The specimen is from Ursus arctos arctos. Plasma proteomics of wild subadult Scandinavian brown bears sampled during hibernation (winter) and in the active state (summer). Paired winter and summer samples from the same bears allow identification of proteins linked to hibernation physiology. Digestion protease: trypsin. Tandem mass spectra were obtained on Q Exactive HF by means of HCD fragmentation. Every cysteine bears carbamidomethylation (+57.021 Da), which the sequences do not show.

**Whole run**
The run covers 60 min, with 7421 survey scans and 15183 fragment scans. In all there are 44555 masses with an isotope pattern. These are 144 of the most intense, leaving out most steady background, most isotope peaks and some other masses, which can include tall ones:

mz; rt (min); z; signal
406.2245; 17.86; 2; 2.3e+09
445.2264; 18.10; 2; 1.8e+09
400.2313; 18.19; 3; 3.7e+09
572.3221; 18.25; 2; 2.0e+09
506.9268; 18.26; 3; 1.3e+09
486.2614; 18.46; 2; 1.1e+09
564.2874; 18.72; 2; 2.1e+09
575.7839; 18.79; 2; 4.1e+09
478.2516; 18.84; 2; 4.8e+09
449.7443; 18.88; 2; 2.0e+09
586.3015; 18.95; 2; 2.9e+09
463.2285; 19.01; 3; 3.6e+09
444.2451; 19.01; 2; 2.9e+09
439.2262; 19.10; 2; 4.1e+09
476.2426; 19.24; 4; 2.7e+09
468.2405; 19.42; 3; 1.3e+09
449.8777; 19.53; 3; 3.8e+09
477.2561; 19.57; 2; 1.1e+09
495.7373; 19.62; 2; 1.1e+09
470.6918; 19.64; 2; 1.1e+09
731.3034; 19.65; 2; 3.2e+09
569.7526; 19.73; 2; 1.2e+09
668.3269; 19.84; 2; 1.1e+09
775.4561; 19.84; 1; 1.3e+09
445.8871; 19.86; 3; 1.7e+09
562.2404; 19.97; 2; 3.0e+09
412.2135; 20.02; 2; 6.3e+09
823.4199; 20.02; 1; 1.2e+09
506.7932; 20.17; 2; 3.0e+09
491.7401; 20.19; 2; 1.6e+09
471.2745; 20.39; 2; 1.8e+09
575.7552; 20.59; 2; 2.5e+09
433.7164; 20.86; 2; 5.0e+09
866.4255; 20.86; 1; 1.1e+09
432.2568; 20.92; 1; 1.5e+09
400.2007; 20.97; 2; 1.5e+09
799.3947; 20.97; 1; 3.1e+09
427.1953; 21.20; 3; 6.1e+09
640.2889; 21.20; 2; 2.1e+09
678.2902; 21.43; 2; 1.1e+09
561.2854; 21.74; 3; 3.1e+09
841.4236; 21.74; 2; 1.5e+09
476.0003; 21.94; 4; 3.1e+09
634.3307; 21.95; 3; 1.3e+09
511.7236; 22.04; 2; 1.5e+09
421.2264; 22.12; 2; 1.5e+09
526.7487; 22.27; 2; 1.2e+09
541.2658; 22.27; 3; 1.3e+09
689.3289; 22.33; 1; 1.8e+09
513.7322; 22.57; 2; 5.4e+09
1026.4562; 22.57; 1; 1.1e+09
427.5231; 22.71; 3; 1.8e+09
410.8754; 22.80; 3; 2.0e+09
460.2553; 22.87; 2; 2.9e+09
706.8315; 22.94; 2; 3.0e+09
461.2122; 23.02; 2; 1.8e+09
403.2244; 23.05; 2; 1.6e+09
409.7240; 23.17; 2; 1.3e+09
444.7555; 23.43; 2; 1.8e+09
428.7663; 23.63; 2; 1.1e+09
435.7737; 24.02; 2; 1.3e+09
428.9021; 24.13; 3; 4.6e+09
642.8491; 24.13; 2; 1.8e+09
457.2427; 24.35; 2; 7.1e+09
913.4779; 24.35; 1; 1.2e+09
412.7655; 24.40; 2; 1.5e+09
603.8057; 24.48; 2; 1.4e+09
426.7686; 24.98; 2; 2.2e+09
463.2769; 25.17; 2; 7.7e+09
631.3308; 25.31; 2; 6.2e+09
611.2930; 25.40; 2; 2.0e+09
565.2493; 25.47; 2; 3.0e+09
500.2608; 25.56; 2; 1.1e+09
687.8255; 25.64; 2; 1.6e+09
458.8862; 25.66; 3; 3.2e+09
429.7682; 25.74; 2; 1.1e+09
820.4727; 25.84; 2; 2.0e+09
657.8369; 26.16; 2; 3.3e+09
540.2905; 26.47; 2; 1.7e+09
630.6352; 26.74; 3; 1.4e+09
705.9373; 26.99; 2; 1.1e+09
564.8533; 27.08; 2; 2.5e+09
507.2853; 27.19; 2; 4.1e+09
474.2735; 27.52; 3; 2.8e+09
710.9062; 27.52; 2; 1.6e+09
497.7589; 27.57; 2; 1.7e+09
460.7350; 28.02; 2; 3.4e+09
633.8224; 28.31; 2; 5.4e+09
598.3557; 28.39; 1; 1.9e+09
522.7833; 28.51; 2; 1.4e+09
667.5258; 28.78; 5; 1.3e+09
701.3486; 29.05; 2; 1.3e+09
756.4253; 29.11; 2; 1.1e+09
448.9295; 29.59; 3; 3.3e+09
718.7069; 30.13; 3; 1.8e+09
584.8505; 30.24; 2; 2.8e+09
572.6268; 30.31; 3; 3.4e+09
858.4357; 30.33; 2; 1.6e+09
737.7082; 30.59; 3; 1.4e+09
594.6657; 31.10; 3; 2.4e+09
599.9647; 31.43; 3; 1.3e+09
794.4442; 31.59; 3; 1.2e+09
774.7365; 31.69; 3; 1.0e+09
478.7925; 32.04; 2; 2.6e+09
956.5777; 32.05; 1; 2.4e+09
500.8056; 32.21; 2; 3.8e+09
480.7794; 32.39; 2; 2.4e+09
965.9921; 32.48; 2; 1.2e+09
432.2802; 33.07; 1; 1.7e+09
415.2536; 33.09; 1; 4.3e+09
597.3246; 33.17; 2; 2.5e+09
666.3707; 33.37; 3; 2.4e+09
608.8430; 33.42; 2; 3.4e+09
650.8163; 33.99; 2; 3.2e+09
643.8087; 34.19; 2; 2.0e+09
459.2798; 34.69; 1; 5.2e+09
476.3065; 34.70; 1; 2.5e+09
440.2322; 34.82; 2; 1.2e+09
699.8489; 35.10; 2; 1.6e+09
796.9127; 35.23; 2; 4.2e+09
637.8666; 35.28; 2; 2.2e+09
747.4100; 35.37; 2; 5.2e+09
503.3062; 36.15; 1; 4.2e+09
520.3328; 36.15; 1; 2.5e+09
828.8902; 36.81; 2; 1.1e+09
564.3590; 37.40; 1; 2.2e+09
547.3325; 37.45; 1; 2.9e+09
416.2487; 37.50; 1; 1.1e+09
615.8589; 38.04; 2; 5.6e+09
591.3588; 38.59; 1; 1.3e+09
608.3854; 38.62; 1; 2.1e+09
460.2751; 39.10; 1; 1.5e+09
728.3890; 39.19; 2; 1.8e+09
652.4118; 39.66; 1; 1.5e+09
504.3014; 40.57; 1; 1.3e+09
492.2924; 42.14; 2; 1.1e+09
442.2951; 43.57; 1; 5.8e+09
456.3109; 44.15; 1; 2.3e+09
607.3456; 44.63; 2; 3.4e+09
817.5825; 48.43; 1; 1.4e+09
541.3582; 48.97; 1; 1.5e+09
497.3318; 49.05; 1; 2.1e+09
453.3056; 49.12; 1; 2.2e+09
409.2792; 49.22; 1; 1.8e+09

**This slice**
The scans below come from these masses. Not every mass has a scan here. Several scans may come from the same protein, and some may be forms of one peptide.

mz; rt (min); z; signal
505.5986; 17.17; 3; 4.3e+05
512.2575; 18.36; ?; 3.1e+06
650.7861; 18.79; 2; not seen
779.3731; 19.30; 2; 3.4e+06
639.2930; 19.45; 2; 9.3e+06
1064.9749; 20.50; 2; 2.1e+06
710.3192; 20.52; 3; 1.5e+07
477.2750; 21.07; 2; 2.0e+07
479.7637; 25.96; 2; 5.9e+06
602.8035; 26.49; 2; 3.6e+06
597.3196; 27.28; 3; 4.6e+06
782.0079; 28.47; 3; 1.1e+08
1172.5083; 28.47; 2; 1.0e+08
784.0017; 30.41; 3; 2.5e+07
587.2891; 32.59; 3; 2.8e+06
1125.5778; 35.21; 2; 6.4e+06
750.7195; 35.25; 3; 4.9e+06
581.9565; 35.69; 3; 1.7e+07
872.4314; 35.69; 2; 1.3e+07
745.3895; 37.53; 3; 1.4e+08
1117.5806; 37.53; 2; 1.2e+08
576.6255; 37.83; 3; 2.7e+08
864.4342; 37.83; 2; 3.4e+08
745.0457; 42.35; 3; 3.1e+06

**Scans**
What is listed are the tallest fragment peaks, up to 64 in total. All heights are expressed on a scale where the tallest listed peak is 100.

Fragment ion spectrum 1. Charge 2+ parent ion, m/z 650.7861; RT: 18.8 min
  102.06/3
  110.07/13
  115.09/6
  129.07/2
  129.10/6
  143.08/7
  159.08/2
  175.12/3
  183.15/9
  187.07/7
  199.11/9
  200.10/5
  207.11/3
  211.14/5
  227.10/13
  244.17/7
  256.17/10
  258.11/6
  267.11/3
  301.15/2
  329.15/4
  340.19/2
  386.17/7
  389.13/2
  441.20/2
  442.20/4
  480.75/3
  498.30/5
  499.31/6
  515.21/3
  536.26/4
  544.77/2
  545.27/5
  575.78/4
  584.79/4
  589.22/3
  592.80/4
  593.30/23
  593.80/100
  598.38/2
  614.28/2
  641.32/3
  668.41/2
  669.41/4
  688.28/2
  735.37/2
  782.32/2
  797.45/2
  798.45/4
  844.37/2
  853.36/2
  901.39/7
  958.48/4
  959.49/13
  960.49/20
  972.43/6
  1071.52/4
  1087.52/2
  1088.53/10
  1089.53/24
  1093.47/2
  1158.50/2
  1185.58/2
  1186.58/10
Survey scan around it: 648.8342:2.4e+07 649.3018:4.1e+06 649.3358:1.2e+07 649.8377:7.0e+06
What each peak is: y3 386.17, y4 515.21, y5 614.28, y7 844.37, y8 901.39, y9 972.43, y11 1158.50, b2 143.08, b3 200.10, b4 329.15, y1-H2O 102.06, a2 115.09, a4 301.15, H immonium 110.07
Putative peptide: AAGEAGTEVEHET
Assignment confidence: probable, 95%
Other candidates: n/a

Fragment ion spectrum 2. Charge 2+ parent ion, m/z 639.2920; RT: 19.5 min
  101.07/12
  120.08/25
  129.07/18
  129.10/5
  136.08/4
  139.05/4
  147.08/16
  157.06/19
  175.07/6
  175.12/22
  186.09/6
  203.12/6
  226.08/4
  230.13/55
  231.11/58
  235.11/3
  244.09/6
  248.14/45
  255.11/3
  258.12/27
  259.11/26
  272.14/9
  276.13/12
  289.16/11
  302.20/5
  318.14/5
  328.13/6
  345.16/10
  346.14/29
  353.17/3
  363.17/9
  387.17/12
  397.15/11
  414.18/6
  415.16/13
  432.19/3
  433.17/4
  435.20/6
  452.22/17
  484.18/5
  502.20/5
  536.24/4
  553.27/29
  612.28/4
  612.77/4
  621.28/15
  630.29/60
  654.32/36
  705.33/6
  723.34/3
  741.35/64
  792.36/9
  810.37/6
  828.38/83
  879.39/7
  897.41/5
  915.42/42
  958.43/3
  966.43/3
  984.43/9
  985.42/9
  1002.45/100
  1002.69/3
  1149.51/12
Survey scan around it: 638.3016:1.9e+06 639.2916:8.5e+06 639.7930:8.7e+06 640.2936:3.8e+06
What each peak is: y1 175.12, y2 289.16, y3 452.22, y4 553.27, y5 654.32, y6 741.35, y7 828.38, y8 915.42, y9 1002.45, y10 1149.51, b2 276.13, b3 363.17, y2-NH3 272.14, y3-NH3 435.20, y4-NH3 536.24, y6-H2O 723.34, y7-H2O 810.37, y8-H2O 897.41, y9-H2O 984.43, y9-NH3 985.42, b2-H2O 258.12, b2-NH3 259.11, b3-H2O 345.16, b3-NH3 346.14, b4-H2O 432.19, b4-NH3 433.17, a1 101.07, a2 248.14, precursor-H2O++ 630.29, internal SS-CO 147.08, internal SS-H2O 157.06, internal SS 175.07, internal FS 235.11, F immonium 120.08, Y immonium 136.08
Putative peptide: QFSSSSTTYNR
Assignment confidence: confident, 99%
Other candidates: n/a

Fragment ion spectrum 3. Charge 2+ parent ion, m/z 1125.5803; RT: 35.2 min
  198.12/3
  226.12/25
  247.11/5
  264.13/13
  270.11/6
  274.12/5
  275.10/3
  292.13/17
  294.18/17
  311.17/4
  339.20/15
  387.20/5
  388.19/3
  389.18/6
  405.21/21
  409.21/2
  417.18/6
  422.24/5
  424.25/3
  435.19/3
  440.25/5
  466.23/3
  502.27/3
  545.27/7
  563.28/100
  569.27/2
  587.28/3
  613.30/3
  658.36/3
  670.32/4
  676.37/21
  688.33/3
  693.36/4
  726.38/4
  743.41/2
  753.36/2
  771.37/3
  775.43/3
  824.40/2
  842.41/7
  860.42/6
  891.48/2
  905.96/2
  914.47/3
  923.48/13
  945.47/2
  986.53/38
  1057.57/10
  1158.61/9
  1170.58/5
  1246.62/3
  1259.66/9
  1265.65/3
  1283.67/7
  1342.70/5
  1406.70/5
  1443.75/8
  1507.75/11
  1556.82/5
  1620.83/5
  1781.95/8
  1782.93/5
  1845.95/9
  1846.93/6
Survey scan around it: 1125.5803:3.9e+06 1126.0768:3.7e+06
What each peak is: y2 294.18, y3 409.21, y4 466.23, y5 563.28, y6 676.37, y7 775.43, y9 986.53, y10 1057.57, y11 1158.61, y12 1259.66, y13 1406.70, y14 1507.75, y15 1620.83, y17 1845.95, y17++ 923.48, b2 292.13, b3 405.21, b4 502.27, b6 743.41, y5-H2O 545.27, y6-H2O 658.36, y13-CH4SO 1342.70, y14-CH4SO 1443.75, y15-CH4SO 1556.82, y17-CH4SO 1781.95, y17-H2O++ 914.47, b2-H2O 274.12, b2-NH3 275.10, b3-H2O 387.20, b3-NH3 388.19, b5-NH3 613.30, b6-NH3 726.38, b11-H2O 1246.62, a2 264.13, internal PQ-CO 198.12, internal PQ 226.12, internal PGD 270.11, internal PNV 311.17, internal LPQ 339.20, internal PGDF 417.18, internal PQLT 440.25, internal PQLTM[+15.9949] 587.28, internal PQLTM[+15.9949]T 688.33
Putative peptide: QYLPQLTM[+15.9949]TTAPNVLPGDFK
Assignment confidence: confident, 99%
Other candidates: n/a

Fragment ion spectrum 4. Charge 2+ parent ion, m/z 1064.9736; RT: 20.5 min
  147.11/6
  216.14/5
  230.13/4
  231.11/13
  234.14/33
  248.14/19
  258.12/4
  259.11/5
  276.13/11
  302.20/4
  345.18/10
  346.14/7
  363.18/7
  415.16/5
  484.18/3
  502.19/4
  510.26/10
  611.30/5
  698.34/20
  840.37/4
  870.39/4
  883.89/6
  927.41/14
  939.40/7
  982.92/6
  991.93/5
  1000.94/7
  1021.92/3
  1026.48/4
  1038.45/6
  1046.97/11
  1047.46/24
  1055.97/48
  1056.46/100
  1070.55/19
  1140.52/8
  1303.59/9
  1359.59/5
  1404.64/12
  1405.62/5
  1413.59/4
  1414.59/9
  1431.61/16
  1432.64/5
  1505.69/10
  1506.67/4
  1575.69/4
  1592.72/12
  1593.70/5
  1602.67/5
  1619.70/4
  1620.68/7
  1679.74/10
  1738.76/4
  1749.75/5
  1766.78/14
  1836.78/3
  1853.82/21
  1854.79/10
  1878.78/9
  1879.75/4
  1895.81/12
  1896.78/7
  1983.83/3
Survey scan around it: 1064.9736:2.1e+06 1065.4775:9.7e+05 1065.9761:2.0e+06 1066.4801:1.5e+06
Compared with scan 2, the neutral mass is about 851.36 Da heavier. The peaks in common include scan 2's b2. Moved by the same mass: that scan's y1 to 1026.48 (y9 here), y2 to 1140.52 (y10 here), y3 to 1303.59 (y11 here), y4 to 1404.64 (y12 here), y5 to 1505.69 (y13 here).
What each peak is: y1 147.11, y2 234.14, y4 510.26, y5 611.30, y6 698.34, y8 870.39, y9 1026.48, y10 1140.52, y11 1303.59, y12 1404.64, y13 1505.69, y14 1592.72, y15 1679.74, y15++ 840.37, y17 1853.82, y17++ 927.41, y18++ 1000.94, b2 276.13, b13 1431.61, b15 1619.70, b16 1766.78, b16++ 883.89, b17 1895.81, b18++ 991.93, y2-H2O 216.14, y3-H2O 345.18, y14-NH3 1575.69, y17-NH3 1836.78, b2-H2O 258.12, b2-NH3 259.11, b3-NH3 346.14, b13-H2O 1413.59, b13-NH3 1414.59, b15-NH3 1602.67, b16-NH3 1749.75, b17-NH3 1878.78, b17-H2O++ 939.40, b18-H2O++ 982.92, a2 248.14, a16 1738.76, precursor-H2O++ 1055.97, precursor-NH3++ 1056.46
Putative peptide: QFSSSSTTYNRGDSTFESK
Assignment confidence: confident, 99%
Other candidates: n/a

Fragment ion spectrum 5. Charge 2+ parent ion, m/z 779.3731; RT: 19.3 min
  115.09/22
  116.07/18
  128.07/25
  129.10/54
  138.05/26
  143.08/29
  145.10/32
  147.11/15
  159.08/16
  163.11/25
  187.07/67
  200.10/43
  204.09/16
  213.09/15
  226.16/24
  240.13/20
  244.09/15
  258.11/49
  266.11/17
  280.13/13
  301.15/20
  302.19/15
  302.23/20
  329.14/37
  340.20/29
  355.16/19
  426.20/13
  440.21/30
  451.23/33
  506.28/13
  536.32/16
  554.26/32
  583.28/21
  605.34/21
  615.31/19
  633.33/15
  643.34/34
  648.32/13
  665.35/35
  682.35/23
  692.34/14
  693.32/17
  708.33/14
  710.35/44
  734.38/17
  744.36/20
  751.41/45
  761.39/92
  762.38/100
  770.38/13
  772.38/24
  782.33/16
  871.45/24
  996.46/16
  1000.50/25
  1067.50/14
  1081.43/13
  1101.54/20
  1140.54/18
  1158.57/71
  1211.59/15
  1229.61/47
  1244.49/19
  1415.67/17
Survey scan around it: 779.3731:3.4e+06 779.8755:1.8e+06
What each peak is: y1 147.11, y5 643.34, y6 772.38, y7 871.45, y8 1000.50, y9 1101.54, y10 1158.57, y11 1229.61, y11++ 615.31, y13 1415.67, y13++ 708.33, b2 143.08, b3 200.10, b4 329.14, y1-H2O 129.10, y10-H2O 1140.54, y11-H2O 1211.59, a2 115.09, a4 301.15, precursor-H2O++ 770.38, internal AGE 258.11
Putative peptide: AAGEAGTEVEH[+15.9949]ETLK
Assignment confidence: unlikely, 35%
Other candidates: something unlisted [likely, 65%]

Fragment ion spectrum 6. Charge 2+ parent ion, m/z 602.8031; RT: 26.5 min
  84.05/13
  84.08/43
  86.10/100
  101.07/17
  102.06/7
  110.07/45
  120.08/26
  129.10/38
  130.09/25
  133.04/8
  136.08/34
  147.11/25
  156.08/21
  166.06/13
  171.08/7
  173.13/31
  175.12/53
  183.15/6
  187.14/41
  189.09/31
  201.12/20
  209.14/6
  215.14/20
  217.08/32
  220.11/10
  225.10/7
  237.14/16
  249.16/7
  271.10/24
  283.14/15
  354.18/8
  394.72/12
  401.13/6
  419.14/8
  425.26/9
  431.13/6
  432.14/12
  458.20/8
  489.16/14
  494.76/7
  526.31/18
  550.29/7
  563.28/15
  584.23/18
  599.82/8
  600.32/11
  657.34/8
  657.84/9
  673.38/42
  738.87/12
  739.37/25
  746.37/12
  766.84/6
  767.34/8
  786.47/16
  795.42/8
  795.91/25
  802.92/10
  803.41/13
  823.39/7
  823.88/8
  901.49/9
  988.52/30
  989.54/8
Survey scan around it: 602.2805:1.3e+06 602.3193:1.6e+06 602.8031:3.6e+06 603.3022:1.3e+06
What each peak is: y1 175.12, y3 425.26, y4 526.31, y5 673.38, y7 901.49, y8 988.52, y8++ 494.76, b2 217.08, b4 419.14, b4-H2O 401.13, a2 189.09, E-H2O immonium 84.05, L/I immonium 86.10, E immonium 102.06, H immonium 110.07, F immonium 120.08
Putative peptide: SESDIFTHLR
Assignment confidence: confident, 99%
Other candidates: n/a

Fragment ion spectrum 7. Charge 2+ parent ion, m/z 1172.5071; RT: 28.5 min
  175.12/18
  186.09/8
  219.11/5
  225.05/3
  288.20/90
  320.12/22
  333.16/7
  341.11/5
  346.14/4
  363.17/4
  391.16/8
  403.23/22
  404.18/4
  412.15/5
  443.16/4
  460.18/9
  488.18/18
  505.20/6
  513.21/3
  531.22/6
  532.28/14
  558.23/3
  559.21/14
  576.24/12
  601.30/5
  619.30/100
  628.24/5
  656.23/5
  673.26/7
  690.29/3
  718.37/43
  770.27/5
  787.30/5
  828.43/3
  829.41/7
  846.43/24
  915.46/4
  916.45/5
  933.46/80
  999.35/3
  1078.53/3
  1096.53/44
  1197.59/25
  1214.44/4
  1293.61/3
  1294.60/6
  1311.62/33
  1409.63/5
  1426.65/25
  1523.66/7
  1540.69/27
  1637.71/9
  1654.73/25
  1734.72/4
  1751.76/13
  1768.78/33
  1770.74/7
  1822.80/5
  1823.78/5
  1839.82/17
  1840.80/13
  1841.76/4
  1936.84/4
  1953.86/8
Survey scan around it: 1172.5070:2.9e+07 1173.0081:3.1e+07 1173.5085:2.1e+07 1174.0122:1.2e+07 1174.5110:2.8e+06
What each peak is: y1 175.12, y2 288.20, y3 403.23, y4 532.28, y5 619.30, y6 718.37, y7 846.43, y8 933.46, y9 1096.53, y11 1311.62, y12 1426.65, y13 1540.69, y14 1654.73, y15 1768.78, y16 1839.82, y17 1953.86, b3 320.12, b4 391.16, b5 505.20, b6 576.24, b7 690.29, y5-H2O 601.30, y7-NH3 829.41, y8-H2O 915.46, y11-H2O 1293.61, y11-NH3 1294.60, y12-NH3 1409.63, y13-NH3 1523.66, y14-NH3 1637.71, y15-NH3 1751.76, y17-NH3 1936.84, b5-NH3 488.18, b6-H2O 558.23, b6-NH3 559.21, b7-NH3 673.26, b8-NH3 787.30, a4 363.17, internal AN 186.09, internal FA 219.11, internal FAN 333.16
Putative peptide: GDFANANNNDNTYSQVSEDLR
Assignment confidence: confident, 99%
Other candidates: n/a

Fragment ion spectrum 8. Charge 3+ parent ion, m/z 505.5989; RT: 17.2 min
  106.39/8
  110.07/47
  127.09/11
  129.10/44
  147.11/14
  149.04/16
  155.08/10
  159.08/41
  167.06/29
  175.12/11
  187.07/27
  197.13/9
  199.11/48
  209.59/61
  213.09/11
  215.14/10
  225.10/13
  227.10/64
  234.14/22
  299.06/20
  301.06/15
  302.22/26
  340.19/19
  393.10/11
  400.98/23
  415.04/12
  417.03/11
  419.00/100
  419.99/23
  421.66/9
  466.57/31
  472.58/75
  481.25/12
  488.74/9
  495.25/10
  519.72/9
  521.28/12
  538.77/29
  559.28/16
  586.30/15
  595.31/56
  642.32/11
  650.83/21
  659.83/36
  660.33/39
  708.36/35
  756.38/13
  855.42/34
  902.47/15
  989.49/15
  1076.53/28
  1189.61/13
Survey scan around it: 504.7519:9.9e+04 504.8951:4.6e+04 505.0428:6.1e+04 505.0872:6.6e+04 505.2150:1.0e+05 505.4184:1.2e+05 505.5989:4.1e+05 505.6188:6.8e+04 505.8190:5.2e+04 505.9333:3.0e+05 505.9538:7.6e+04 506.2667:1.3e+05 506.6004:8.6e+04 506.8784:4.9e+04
What each peak is: y1 147.11, y2 234.14, y5 559.28, y6 660.33, y9 902.47, y10 989.49, y10++ 495.25, y11 1076.53, y11++ 538.77, y12 1189.61, y12++ 595.31, y13++ 659.83, y14++ 708.36, y14+++ 472.58, b2 197.13, y1-H2O 129.10, y6-H2O 642.32, y13-H2O++ 650.83, internal PEL 340.19, H immonium 110.07
Putative peptide: VPELSSGGKTSTHSK
Assignment confidence: confident, 99%
Other candidates: n/a

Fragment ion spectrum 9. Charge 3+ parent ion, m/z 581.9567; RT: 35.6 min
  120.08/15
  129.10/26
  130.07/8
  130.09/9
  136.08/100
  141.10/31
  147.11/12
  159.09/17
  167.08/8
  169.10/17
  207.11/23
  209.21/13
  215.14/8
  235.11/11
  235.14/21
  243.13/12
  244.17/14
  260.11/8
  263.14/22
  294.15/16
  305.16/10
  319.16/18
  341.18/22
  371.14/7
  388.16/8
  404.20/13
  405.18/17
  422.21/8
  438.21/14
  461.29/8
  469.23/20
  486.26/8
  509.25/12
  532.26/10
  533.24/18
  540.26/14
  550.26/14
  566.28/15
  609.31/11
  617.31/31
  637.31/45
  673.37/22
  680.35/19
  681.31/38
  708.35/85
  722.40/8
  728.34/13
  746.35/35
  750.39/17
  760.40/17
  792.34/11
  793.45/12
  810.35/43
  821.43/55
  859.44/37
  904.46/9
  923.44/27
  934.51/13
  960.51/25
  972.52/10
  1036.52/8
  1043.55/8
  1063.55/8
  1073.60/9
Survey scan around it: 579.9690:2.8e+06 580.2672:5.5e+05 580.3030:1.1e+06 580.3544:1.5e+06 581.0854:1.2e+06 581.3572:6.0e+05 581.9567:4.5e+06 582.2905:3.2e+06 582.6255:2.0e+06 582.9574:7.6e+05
What each peak is: y1 147.11, y2 294.15, y3 422.21, y4 550.26, y5 681.31, y6 810.35, y7 923.44, y8 1036.52, b2 169.10, b5 509.25, b6 637.31, b7 708.35, b8 821.43, b9 934.51, b10 1063.55, y1-H2O 129.10, y1-NH3 130.09, y3-H2O 404.20, y3-NH3 405.18, y4-CH4SO 486.26, y4-H2O 532.26, y4-NH3 533.24, y5-CH4SO 617.31, y6-CH4SO 746.35, y6-H2O 792.34, y7-CH4SO 859.44, y8-CH4SO 972.52, y9-CH4SO 1043.55, b4-H2O 305.16, a2 141.10, a6 609.31, a7 680.35, internal LE-CO 215.14, internal LE 243.13, internal MQ 260.11, internal MQQ 388.16, internal PPGW 438.21, internal PGWQA 540.26, internal PPGWQ 566.28, W immonium 159.09
Putative peptide: APPGWQALLEMQQM[+15.9949]K
Assignment confidence: confident, 99%
Other candidates: n/a

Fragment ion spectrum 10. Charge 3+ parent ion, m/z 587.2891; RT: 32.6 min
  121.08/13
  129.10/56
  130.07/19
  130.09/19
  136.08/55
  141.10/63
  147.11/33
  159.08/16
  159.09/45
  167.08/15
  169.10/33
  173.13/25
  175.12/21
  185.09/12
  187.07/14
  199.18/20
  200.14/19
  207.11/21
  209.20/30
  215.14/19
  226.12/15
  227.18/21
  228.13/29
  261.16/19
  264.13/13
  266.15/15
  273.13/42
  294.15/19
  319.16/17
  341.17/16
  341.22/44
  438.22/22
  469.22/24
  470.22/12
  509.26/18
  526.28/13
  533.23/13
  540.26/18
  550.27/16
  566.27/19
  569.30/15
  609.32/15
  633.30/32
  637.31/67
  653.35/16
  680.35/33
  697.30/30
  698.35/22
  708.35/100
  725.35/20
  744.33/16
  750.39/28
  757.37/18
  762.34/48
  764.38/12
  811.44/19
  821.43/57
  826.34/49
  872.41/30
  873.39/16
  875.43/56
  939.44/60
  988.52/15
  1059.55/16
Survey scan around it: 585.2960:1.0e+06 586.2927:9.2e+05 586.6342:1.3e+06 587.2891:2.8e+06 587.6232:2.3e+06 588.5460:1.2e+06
Against scan 9, this peptide measures about 16.00 Da heavier. The peaks in common include that scan's b2, b6, b7, b8, y1, y2 and y4. Moved by the same mass: that scan's y5 to 697.30, y6 to 826.34.
What each peak is: y1 147.11, y2 294.15, y4 550.27, y5 697.30, y6 826.34, y7++ 470.22, b2 169.10, b3 266.15, b6 637.31, b7 708.35, b8 821.43, y1-H2O 129.10, y1-NH3 130.09, y4-NH3 533.23, y5-CH4SO 633.30, y6-CH4SO 762.34, y7-CH4SO 875.43, y7-CH4SO++ 438.22, y8-CH4SO 988.52, y9-CH4SO 1059.55, a2 141.10, a6 609.32, a7 680.35, internal PGWQ 469.22, internal PGWQA 540.26, internal PPGWQ 566.27, internal PGWQAL 653.35, W immonium 159.09
Putative peptide: APPGWQALLEM[+15.9949]QQM[+15.9949]K
Assignment confidence: confident, 98%
Other candidates: n/a

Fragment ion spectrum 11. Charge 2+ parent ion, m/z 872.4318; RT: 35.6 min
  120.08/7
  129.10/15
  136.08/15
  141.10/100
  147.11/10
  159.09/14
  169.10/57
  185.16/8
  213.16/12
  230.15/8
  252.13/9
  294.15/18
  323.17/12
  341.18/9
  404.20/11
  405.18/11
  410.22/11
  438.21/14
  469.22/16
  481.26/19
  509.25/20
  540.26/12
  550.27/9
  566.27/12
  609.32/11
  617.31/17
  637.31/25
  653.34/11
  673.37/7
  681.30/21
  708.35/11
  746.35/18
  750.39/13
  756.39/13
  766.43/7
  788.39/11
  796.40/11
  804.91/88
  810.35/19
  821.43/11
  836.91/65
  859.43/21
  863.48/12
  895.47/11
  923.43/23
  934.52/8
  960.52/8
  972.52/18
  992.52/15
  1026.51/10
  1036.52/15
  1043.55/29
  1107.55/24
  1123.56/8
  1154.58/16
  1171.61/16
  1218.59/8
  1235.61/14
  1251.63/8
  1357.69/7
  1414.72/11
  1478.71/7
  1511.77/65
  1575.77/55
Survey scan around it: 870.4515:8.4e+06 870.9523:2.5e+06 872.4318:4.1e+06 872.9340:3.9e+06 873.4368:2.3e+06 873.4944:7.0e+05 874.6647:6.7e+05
Same neutral mass as scan 9, in a different charge state and at about the same time. Shared peaks include that scan's b9, y1, y2, y4, y5, y6, y7 and y8.
What each peak is: y1 147.11, y2 294.15, y4 550.27, y5 681.30, y6 810.35, y7 923.43, y8 1036.52, y9 1107.55, y10 1235.61, y12 1478.71, y13 1575.77, y13++ 788.39, y14++ 836.91, b2 169.10, b4 323.17, b5 509.25, b6 637.31, b7 708.35, b8 821.43, b9 934.52, y1-H2O 129.10, y2-CH4SO 230.15, y3-H2O 404.20, y3-NH3 405.18, y5-CH4SO 617.31, y6-CH4SO 746.35, y7-CH4SO 859.43, y8-CH4SO 972.52, y9-CH4SO 1043.55, y10-CH4SO 1171.61, y10-NH3 1218.59, y11-CH4SO 1357.69, y12-CH4SO 1414.72, y13-CH4SO 1511.77, y13-CH4SO++ 756.39, y14-CH4SO++ 804.91, a2 141.10, a5 481.26, a6 609.32, internal PPG 252.13, internal PPGW 438.21, internal PGWQ 469.22, internal PGWQA 540.26, internal PPGWQ 566.27, internal PGWQAL 653.34, W immonium 159.09
Putative peptide: APPGWQALLEMQQM[+15.9949]K
Assignment confidence: confident, 99%
Other candidates: n/a

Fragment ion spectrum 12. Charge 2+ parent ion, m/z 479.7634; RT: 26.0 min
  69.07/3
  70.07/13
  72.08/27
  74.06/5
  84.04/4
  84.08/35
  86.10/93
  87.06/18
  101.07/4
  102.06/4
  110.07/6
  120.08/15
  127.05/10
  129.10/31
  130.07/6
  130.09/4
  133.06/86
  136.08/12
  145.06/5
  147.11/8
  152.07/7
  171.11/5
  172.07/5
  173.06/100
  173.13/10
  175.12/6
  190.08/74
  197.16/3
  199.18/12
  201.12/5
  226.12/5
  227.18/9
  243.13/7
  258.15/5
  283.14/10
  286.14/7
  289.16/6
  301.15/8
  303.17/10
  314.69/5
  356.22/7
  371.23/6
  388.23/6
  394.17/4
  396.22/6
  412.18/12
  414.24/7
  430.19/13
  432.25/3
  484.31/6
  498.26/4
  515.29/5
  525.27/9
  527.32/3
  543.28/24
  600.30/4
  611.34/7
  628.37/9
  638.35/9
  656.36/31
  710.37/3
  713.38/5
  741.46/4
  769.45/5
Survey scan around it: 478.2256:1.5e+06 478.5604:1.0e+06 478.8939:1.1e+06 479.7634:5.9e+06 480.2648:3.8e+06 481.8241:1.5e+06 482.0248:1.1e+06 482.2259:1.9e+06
What each peak is: y1 133.06, y2 190.08, y3 303.17, b2 173.06, b3 301.15, b4 430.19, b5 543.28, b6 656.36, b7 769.45, y2-H2O 172.07, y3-NH3 286.14, b3-H2O 283.14, b4-H2O 412.18, b5-H2O 525.27, b6-H2O 638.35, a2 145.06, a5 515.29, a6 628.37, a7 741.46, internal IG 171.11, internal LL-CO 199.18, internal LL 227.18, internal EL 243.13, internal KE 258.15, internal ELL 356.22, internal KEL 371.23, internal KELL 484.31, E-H2O immonium 84.04, K-NH3 immonium 84.08, L/I immonium 86.10, N immonium 87.06, E immonium 102.06
Putative peptide: GDKELLIGN
Assignment confidence: confident, 99%
Other candidates: n/a

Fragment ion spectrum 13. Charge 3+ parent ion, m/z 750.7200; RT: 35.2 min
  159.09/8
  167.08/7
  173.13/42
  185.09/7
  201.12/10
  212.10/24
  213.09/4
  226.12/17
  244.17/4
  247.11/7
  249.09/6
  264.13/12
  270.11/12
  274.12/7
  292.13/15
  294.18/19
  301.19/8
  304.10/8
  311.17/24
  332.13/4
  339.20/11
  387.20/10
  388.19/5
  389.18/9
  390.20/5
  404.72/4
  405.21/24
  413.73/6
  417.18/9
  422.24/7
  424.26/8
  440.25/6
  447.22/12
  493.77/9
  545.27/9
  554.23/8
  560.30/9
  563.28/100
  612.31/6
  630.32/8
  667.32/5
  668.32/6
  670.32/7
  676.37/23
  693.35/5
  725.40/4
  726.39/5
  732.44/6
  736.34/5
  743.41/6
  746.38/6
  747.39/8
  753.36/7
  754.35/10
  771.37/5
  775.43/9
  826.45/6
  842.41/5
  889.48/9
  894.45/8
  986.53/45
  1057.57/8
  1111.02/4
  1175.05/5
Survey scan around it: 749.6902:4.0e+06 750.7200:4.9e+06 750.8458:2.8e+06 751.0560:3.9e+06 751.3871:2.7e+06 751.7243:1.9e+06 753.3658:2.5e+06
The same neutral mass as scan 3, at another charge and at about the same time. Shared peaks include scan 3's b3, b6, y2, y5, y6, y7, y9 and y10.
What each peak is: y2 294.18, y5 563.28, y6 676.37, y7 775.43, y8 889.48, y9 986.53, y9++ 493.77, y10 1057.57, b2 292.13, b3 405.21, b5 630.32, b6 743.41, y5-H2O 545.27, b2-H2O 274.12, b3-H2O 387.20, b3-NH3 388.19, b5-H2O 612.31, b6-H2O 725.40, b6-NH3 726.39, b7-H2O 826.45, a2 264.13, internal PN 212.10, internal PQ 226.12, internal TM[+15.9949] 249.09, internal PGD 270.11, internal PNV 311.17, internal LPQ 339.20, internal PGDF 417.18, internal PNVL 424.26, internal PQLT 440.25
Putative peptide: QYLPQLTM[+15.9949]TTAPNVLPGDFK
Assignment confidence: confident, 99%
Other candidates: n/a

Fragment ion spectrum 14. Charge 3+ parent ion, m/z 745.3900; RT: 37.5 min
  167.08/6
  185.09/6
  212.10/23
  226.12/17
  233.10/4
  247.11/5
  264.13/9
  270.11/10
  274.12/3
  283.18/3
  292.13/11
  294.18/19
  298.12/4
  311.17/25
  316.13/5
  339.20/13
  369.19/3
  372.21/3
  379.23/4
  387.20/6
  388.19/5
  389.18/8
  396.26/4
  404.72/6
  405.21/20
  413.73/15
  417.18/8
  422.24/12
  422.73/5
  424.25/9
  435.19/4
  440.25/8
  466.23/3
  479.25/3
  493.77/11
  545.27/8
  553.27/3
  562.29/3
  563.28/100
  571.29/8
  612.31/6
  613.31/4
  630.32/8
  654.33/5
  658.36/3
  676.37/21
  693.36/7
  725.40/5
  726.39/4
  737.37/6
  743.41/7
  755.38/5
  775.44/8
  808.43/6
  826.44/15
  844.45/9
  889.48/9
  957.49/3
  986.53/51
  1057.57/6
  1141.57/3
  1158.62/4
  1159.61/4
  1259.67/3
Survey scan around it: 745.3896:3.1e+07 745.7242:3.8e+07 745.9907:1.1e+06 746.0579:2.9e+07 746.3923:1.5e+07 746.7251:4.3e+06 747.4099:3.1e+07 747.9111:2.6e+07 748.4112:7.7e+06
Against scan 13, this peptide measures about 15.99 Da lighter. Recurring here: that scan's y2, y5, y6, y7, y8, y9, y9++ and y10.
What each peak is: y2 294.18, y4 466.23, y5 563.28, y6 676.37, y7 775.44, y8 889.48, y9 986.53, y9++ 493.77, y10 1057.57, y11 1158.62, y12 1259.67, b2 292.13, b3 405.21, b5 630.32, b6 743.41, b7 844.45, y5-H2O 545.27, y6-H2O 658.36, b2-H2O 274.12, b3-H2O 387.20, b3-NH3 388.19, b5-H2O 612.31, b6-H2O 725.40, b6-NH3 726.39, b7-H2O 826.44, b8-H2O 957.49, a2 264.13, internal PN 212.10, internal PQ 226.12, internal TM 233.10, internal PGD 270.11, internal PNV 311.17, internal LPQ 339.20, internal PGDF 417.18, internal PNVL 424.25, internal PQLT 440.25, internal PQLTM 571.29
Putative peptide: QYLPQLTMTTAPNVLPGDFK
Assignment confidence: confident, 99%
Other candidates: n/a

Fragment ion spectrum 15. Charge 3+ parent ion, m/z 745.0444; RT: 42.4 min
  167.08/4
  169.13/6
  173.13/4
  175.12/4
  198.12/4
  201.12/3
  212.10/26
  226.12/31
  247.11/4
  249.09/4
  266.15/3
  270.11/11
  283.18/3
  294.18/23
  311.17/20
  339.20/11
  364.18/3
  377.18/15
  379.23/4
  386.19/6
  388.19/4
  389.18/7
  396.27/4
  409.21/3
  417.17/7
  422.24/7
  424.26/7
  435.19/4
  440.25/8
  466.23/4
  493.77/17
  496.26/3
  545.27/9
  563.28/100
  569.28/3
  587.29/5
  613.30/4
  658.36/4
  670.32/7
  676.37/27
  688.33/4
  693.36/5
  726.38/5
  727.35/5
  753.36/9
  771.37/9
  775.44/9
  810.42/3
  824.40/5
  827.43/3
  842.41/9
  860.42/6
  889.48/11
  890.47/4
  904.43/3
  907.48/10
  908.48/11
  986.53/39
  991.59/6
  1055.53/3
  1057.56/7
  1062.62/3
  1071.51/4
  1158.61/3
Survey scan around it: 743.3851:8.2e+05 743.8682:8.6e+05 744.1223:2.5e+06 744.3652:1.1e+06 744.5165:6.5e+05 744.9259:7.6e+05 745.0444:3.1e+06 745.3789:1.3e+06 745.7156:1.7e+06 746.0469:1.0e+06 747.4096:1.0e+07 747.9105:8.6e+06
Compared with scan 13, the neutral mass is about 17.03 Da lighter. Recurring here: that scan's y2, y5, y6, y7, y8, y9, y9++ and y10. Shifted by that mass: scan 13's b3 to 388.19, b5 to 613.30, b6 to 726.38.
What each peak is: y2 294.18, y3 409.21, y4 466.23, y5 563.28, y6 676.37, y7 775.44, y8 889.48, y9 986.53, y9++ 493.77, y10 1057.56, y11 1158.61, b3 388.19, b5 613.30, b6 726.38, b7 827.43, y5-H2O 545.27, y6-H2O 658.36, a2 247.11, internal PQ-CO 198.12, internal PN 212.10, internal PQ 226.12, internal TM[+15.9949] 249.09, internal PGD 270.11, internal PNV 311.17, internal LPQ 339.20, internal PGDF 417.17, internal PNVL 424.26, internal PQLTM[+15.9949] 587.29, internal PQLTM[+15.9949]T 688.33
Putative peptide: [-17.0265]-QYLPQLTM[+15.9949]TTAPNVLPGDFK
Assignment confidence: confident, 99%
Other candidates: n/a

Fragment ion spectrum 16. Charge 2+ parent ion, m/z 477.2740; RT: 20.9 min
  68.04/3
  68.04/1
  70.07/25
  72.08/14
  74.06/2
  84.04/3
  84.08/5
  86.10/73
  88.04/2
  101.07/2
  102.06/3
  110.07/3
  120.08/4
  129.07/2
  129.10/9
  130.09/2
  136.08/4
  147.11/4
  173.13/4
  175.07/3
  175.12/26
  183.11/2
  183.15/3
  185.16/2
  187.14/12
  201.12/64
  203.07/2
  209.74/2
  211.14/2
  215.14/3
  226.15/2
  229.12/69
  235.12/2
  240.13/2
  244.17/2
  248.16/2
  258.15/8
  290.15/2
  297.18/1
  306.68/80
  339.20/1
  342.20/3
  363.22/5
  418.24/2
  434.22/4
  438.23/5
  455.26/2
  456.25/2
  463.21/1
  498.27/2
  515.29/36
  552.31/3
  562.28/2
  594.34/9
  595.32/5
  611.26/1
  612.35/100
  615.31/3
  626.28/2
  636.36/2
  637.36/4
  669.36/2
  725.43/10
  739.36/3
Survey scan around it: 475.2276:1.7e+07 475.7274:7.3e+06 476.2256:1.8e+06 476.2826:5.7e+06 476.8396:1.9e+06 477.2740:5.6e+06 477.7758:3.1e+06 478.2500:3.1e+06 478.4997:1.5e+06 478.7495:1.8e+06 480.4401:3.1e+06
What each peak is: y1 175.12, y2 290.15, y3 418.24, y4 515.29, y4++ 258.15, y5 612.35, y5++ 306.68, y6 725.43, y6++ 363.22, b2 229.12, b3 342.20, y4-NH3 498.27, y5-H2O 594.34, y5-NH3 595.32, a1 88.04, a2 201.12, internal LP-CO 183.15, internal LP 211.14, internal PK 226.15, internal PPKD 438.23, P immonium 70.07, K-NH3 immonium 84.08, L/I immonium 86.10
Putative peptide: DLLPPKDR
Assignment confidence: confident, 99%
Other candidates: n/a

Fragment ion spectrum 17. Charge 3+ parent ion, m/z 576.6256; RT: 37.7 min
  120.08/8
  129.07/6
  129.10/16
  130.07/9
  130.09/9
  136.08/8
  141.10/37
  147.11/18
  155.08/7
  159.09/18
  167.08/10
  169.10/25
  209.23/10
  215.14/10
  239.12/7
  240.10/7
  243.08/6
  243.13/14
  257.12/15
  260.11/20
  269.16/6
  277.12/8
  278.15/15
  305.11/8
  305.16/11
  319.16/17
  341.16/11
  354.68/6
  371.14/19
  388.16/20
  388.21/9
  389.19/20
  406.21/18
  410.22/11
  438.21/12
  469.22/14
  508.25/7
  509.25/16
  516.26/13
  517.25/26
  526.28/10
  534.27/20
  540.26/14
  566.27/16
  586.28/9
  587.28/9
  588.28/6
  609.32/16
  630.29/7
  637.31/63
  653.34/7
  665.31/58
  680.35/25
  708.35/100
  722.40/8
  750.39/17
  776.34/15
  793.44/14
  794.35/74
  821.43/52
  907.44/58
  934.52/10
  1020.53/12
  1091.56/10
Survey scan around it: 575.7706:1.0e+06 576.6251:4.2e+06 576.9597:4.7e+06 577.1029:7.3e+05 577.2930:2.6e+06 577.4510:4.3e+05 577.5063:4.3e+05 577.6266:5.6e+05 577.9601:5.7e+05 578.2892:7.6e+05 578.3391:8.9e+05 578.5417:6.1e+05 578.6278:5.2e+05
Compared with scan 9, this peptide measures about 15.99 Da lighter. Recurring here: scan 9's b2, b5, b6, b7, b8, b9 and y1. Moved by the same mass: scan 9's y2 to 278.15, y3 to 406.21, y4 to 534.27, y5 to 665.31, y6 to 794.35.
What each peak is: y1 147.11, y2 278.15, y3 406.21, y4 534.27, y5 665.31, y6 794.35, y7 907.44, y8 1020.53, y9 1091.56, b2 169.10, b5 509.25, b6 637.31, b7 708.35, b8 821.43, b9 934.52, y1-H2O 129.10, y1-NH3 130.09, y4-H2O 516.26, y4-NH3 517.25, b4-H2O 305.16, a2 141.10, a6 609.32, a7 680.35, a8 793.44, internal PG 155.08, internal LE-CO 215.14, internal LE 243.13, internal QQ 257.12, internal MQ 260.11, internal PGW 341.16, internal PPGW 438.21, internal PGWQ 469.22, internal PGWQA 540.26, internal PPGWQ 566.27, internal PGWQAL 653.34, W immonium 159.09
Putative peptide: APPGWQALLEMQQMK
Assignment confidence: confident, 99%
Other candidates: n/a

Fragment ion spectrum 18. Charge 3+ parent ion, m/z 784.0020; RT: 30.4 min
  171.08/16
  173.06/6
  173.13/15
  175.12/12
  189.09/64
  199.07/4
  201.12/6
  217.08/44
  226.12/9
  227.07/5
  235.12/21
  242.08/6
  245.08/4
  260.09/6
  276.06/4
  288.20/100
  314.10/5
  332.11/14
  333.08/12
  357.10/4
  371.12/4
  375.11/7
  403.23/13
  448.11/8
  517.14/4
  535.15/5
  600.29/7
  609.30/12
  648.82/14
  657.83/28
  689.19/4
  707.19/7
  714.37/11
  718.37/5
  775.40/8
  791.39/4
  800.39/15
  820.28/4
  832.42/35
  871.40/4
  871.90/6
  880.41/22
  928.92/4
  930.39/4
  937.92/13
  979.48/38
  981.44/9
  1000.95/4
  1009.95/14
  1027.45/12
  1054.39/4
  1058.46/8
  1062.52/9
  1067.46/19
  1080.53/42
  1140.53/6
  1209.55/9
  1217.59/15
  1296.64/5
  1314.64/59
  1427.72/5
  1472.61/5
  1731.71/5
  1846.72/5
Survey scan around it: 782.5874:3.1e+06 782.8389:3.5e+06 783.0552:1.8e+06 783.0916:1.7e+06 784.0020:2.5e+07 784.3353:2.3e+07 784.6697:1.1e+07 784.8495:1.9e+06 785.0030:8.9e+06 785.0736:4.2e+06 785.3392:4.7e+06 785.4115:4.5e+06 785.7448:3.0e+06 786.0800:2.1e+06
What each peak is: y1 175.12, y2 288.20, y3 403.23, y6 718.37, y7 775.40, y8 832.42, y9 979.48, y10 1080.53, y11 1217.59, y11++ 609.30, y12 1314.64, y12++ 657.83, y13 1427.72, y13++ 714.37, y15++ 800.39, y16++ 880.41, y17++ 937.92, y18++ 981.44, y19++ 1009.95, y20++ 1067.46, b2 217.08, b3 332.11, y10-H2O 1062.52, y11-H2O++ 600.29, y12-H2O 1296.64, y12-H2O++ 648.82, y15-H2O++ 791.39, y16-H2O++ 871.40, y16-NH3++ 871.90, y17-H2O++ 928.92, y19-H2O++ 1000.95, y20-H2O++ 1058.46, b2-H2O 199.07, b3-H2O 314.10, b4-H2O 371.12, a2 189.09, internal DG 173.06, internal SL-CO 173.13, internal SL 201.12, internal ED-H2O 227.07, internal PH 235.12, internal DGS-H2O 242.08, internal ED 245.08, internal DGS 260.09, internal DC 276.06, internal DCG 333.08, internal DGSD 375.11, internal DCGD 448.11
Putative peptide: SEDGSDCGDLPHTFGGSLDDIR
Assignment confidence: confident, 99%
Other candidates: n/a

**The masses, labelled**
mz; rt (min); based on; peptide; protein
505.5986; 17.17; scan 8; VPELSSGGKTSTHSK; Fibrinogen alpha chain (A0A452RFM8)
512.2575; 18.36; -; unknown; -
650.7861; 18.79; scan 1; AAGEAGTEVEHET; Fibrinogen alpha chain (A0A452RFM8)
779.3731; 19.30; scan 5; AAGEAGTEVEH[+15.9949]ETLK (only a guess); Fibrinogen alpha chain (A0A452RFM8), if the peptide is right
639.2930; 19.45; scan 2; QFSSSSTTYNR; Fibrinogen alpha chain (A0A452RFM8)
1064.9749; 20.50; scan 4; QFSSSSTTYNRGDSTFESK; Fibrinogen alpha chain (A0A452RFM8)
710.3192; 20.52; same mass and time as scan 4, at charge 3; QFSSSSTTYNRGDSTFESK; Fibrinogen alpha chain (A0A452RFM8)
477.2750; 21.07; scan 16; DLLPPKDR; Fibrinogen alpha chain (A0A452RFM8)
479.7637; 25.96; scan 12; GDKELLIGN; Fibrinogen alpha chain (A0A452RFM8)
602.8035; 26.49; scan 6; SESDIFTHLR; Fibrinogen alpha chain (A0A452RFM8)
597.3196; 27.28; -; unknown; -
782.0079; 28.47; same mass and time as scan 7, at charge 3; GDFANANNNDNTYSQVSEDLR; Fibrinogen alpha chain (A0A452RFM8)
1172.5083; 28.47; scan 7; GDFANANNNDNTYSQVSEDLR; Fibrinogen alpha chain (A0A452RFM8)
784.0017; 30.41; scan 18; SEDGSDCGDLPHTFGGSLDDIR; Fibrinogen alpha chain (A0A452RFM8)
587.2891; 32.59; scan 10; APPGWQALLEM[+15.9949]QQM[+15.9949]K; Fibrinogen alpha chain (A0A452RFM8)
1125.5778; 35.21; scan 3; QYLPQLTM[+15.9949]TTAPNVLPGDFK; Fibrinogen alpha chain (A0A452RFM8)
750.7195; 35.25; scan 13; QYLPQLTM[+15.9949]TTAPNVLPGDFK; Fibrinogen alpha chain (A0A452RFM8)
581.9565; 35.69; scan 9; APPGWQALLEMQQM[+15.9949]K; Fibrinogen alpha chain (A0A452RFM8)
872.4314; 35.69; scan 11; APPGWQALLEMQQM[+15.9949]K; Fibrinogen alpha chain (A0A452RFM8)
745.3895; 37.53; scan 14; QYLPQLTMTTAPNVLPGDFK; Fibrinogen alpha chain (A0A452RFM8)
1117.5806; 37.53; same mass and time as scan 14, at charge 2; QYLPQLTMTTAPNVLPGDFK; Fibrinogen alpha chain (A0A452RFM8)
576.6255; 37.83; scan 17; APPGWQALLEMQQMK; Fibrinogen alpha chain (A0A452RFM8)
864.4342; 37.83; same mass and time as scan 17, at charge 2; APPGWQALLEMQQMK; Fibrinogen alpha chain (A0A452RFM8)
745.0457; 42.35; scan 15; [-17.0265]-QYLPQLTM[+15.9949]TTAPNVLPGDFK; Fibrinogen alpha chain (A0A452RFM8)

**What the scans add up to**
- Scans 1, 2, 3, 4, 6, 7, 8, 9, 10, 11, 12, 13, 14, 15, 16, 17 and 18: 11 peptides of Fibrinogen alpha chain (A0A452RFM8, Ursus americanus). These scans cover residues 115-135, 211-238, 244-258, 638-646, 685-706, 745-788 and 792-804 of its 1064 residues. Scan 5 may belong here too.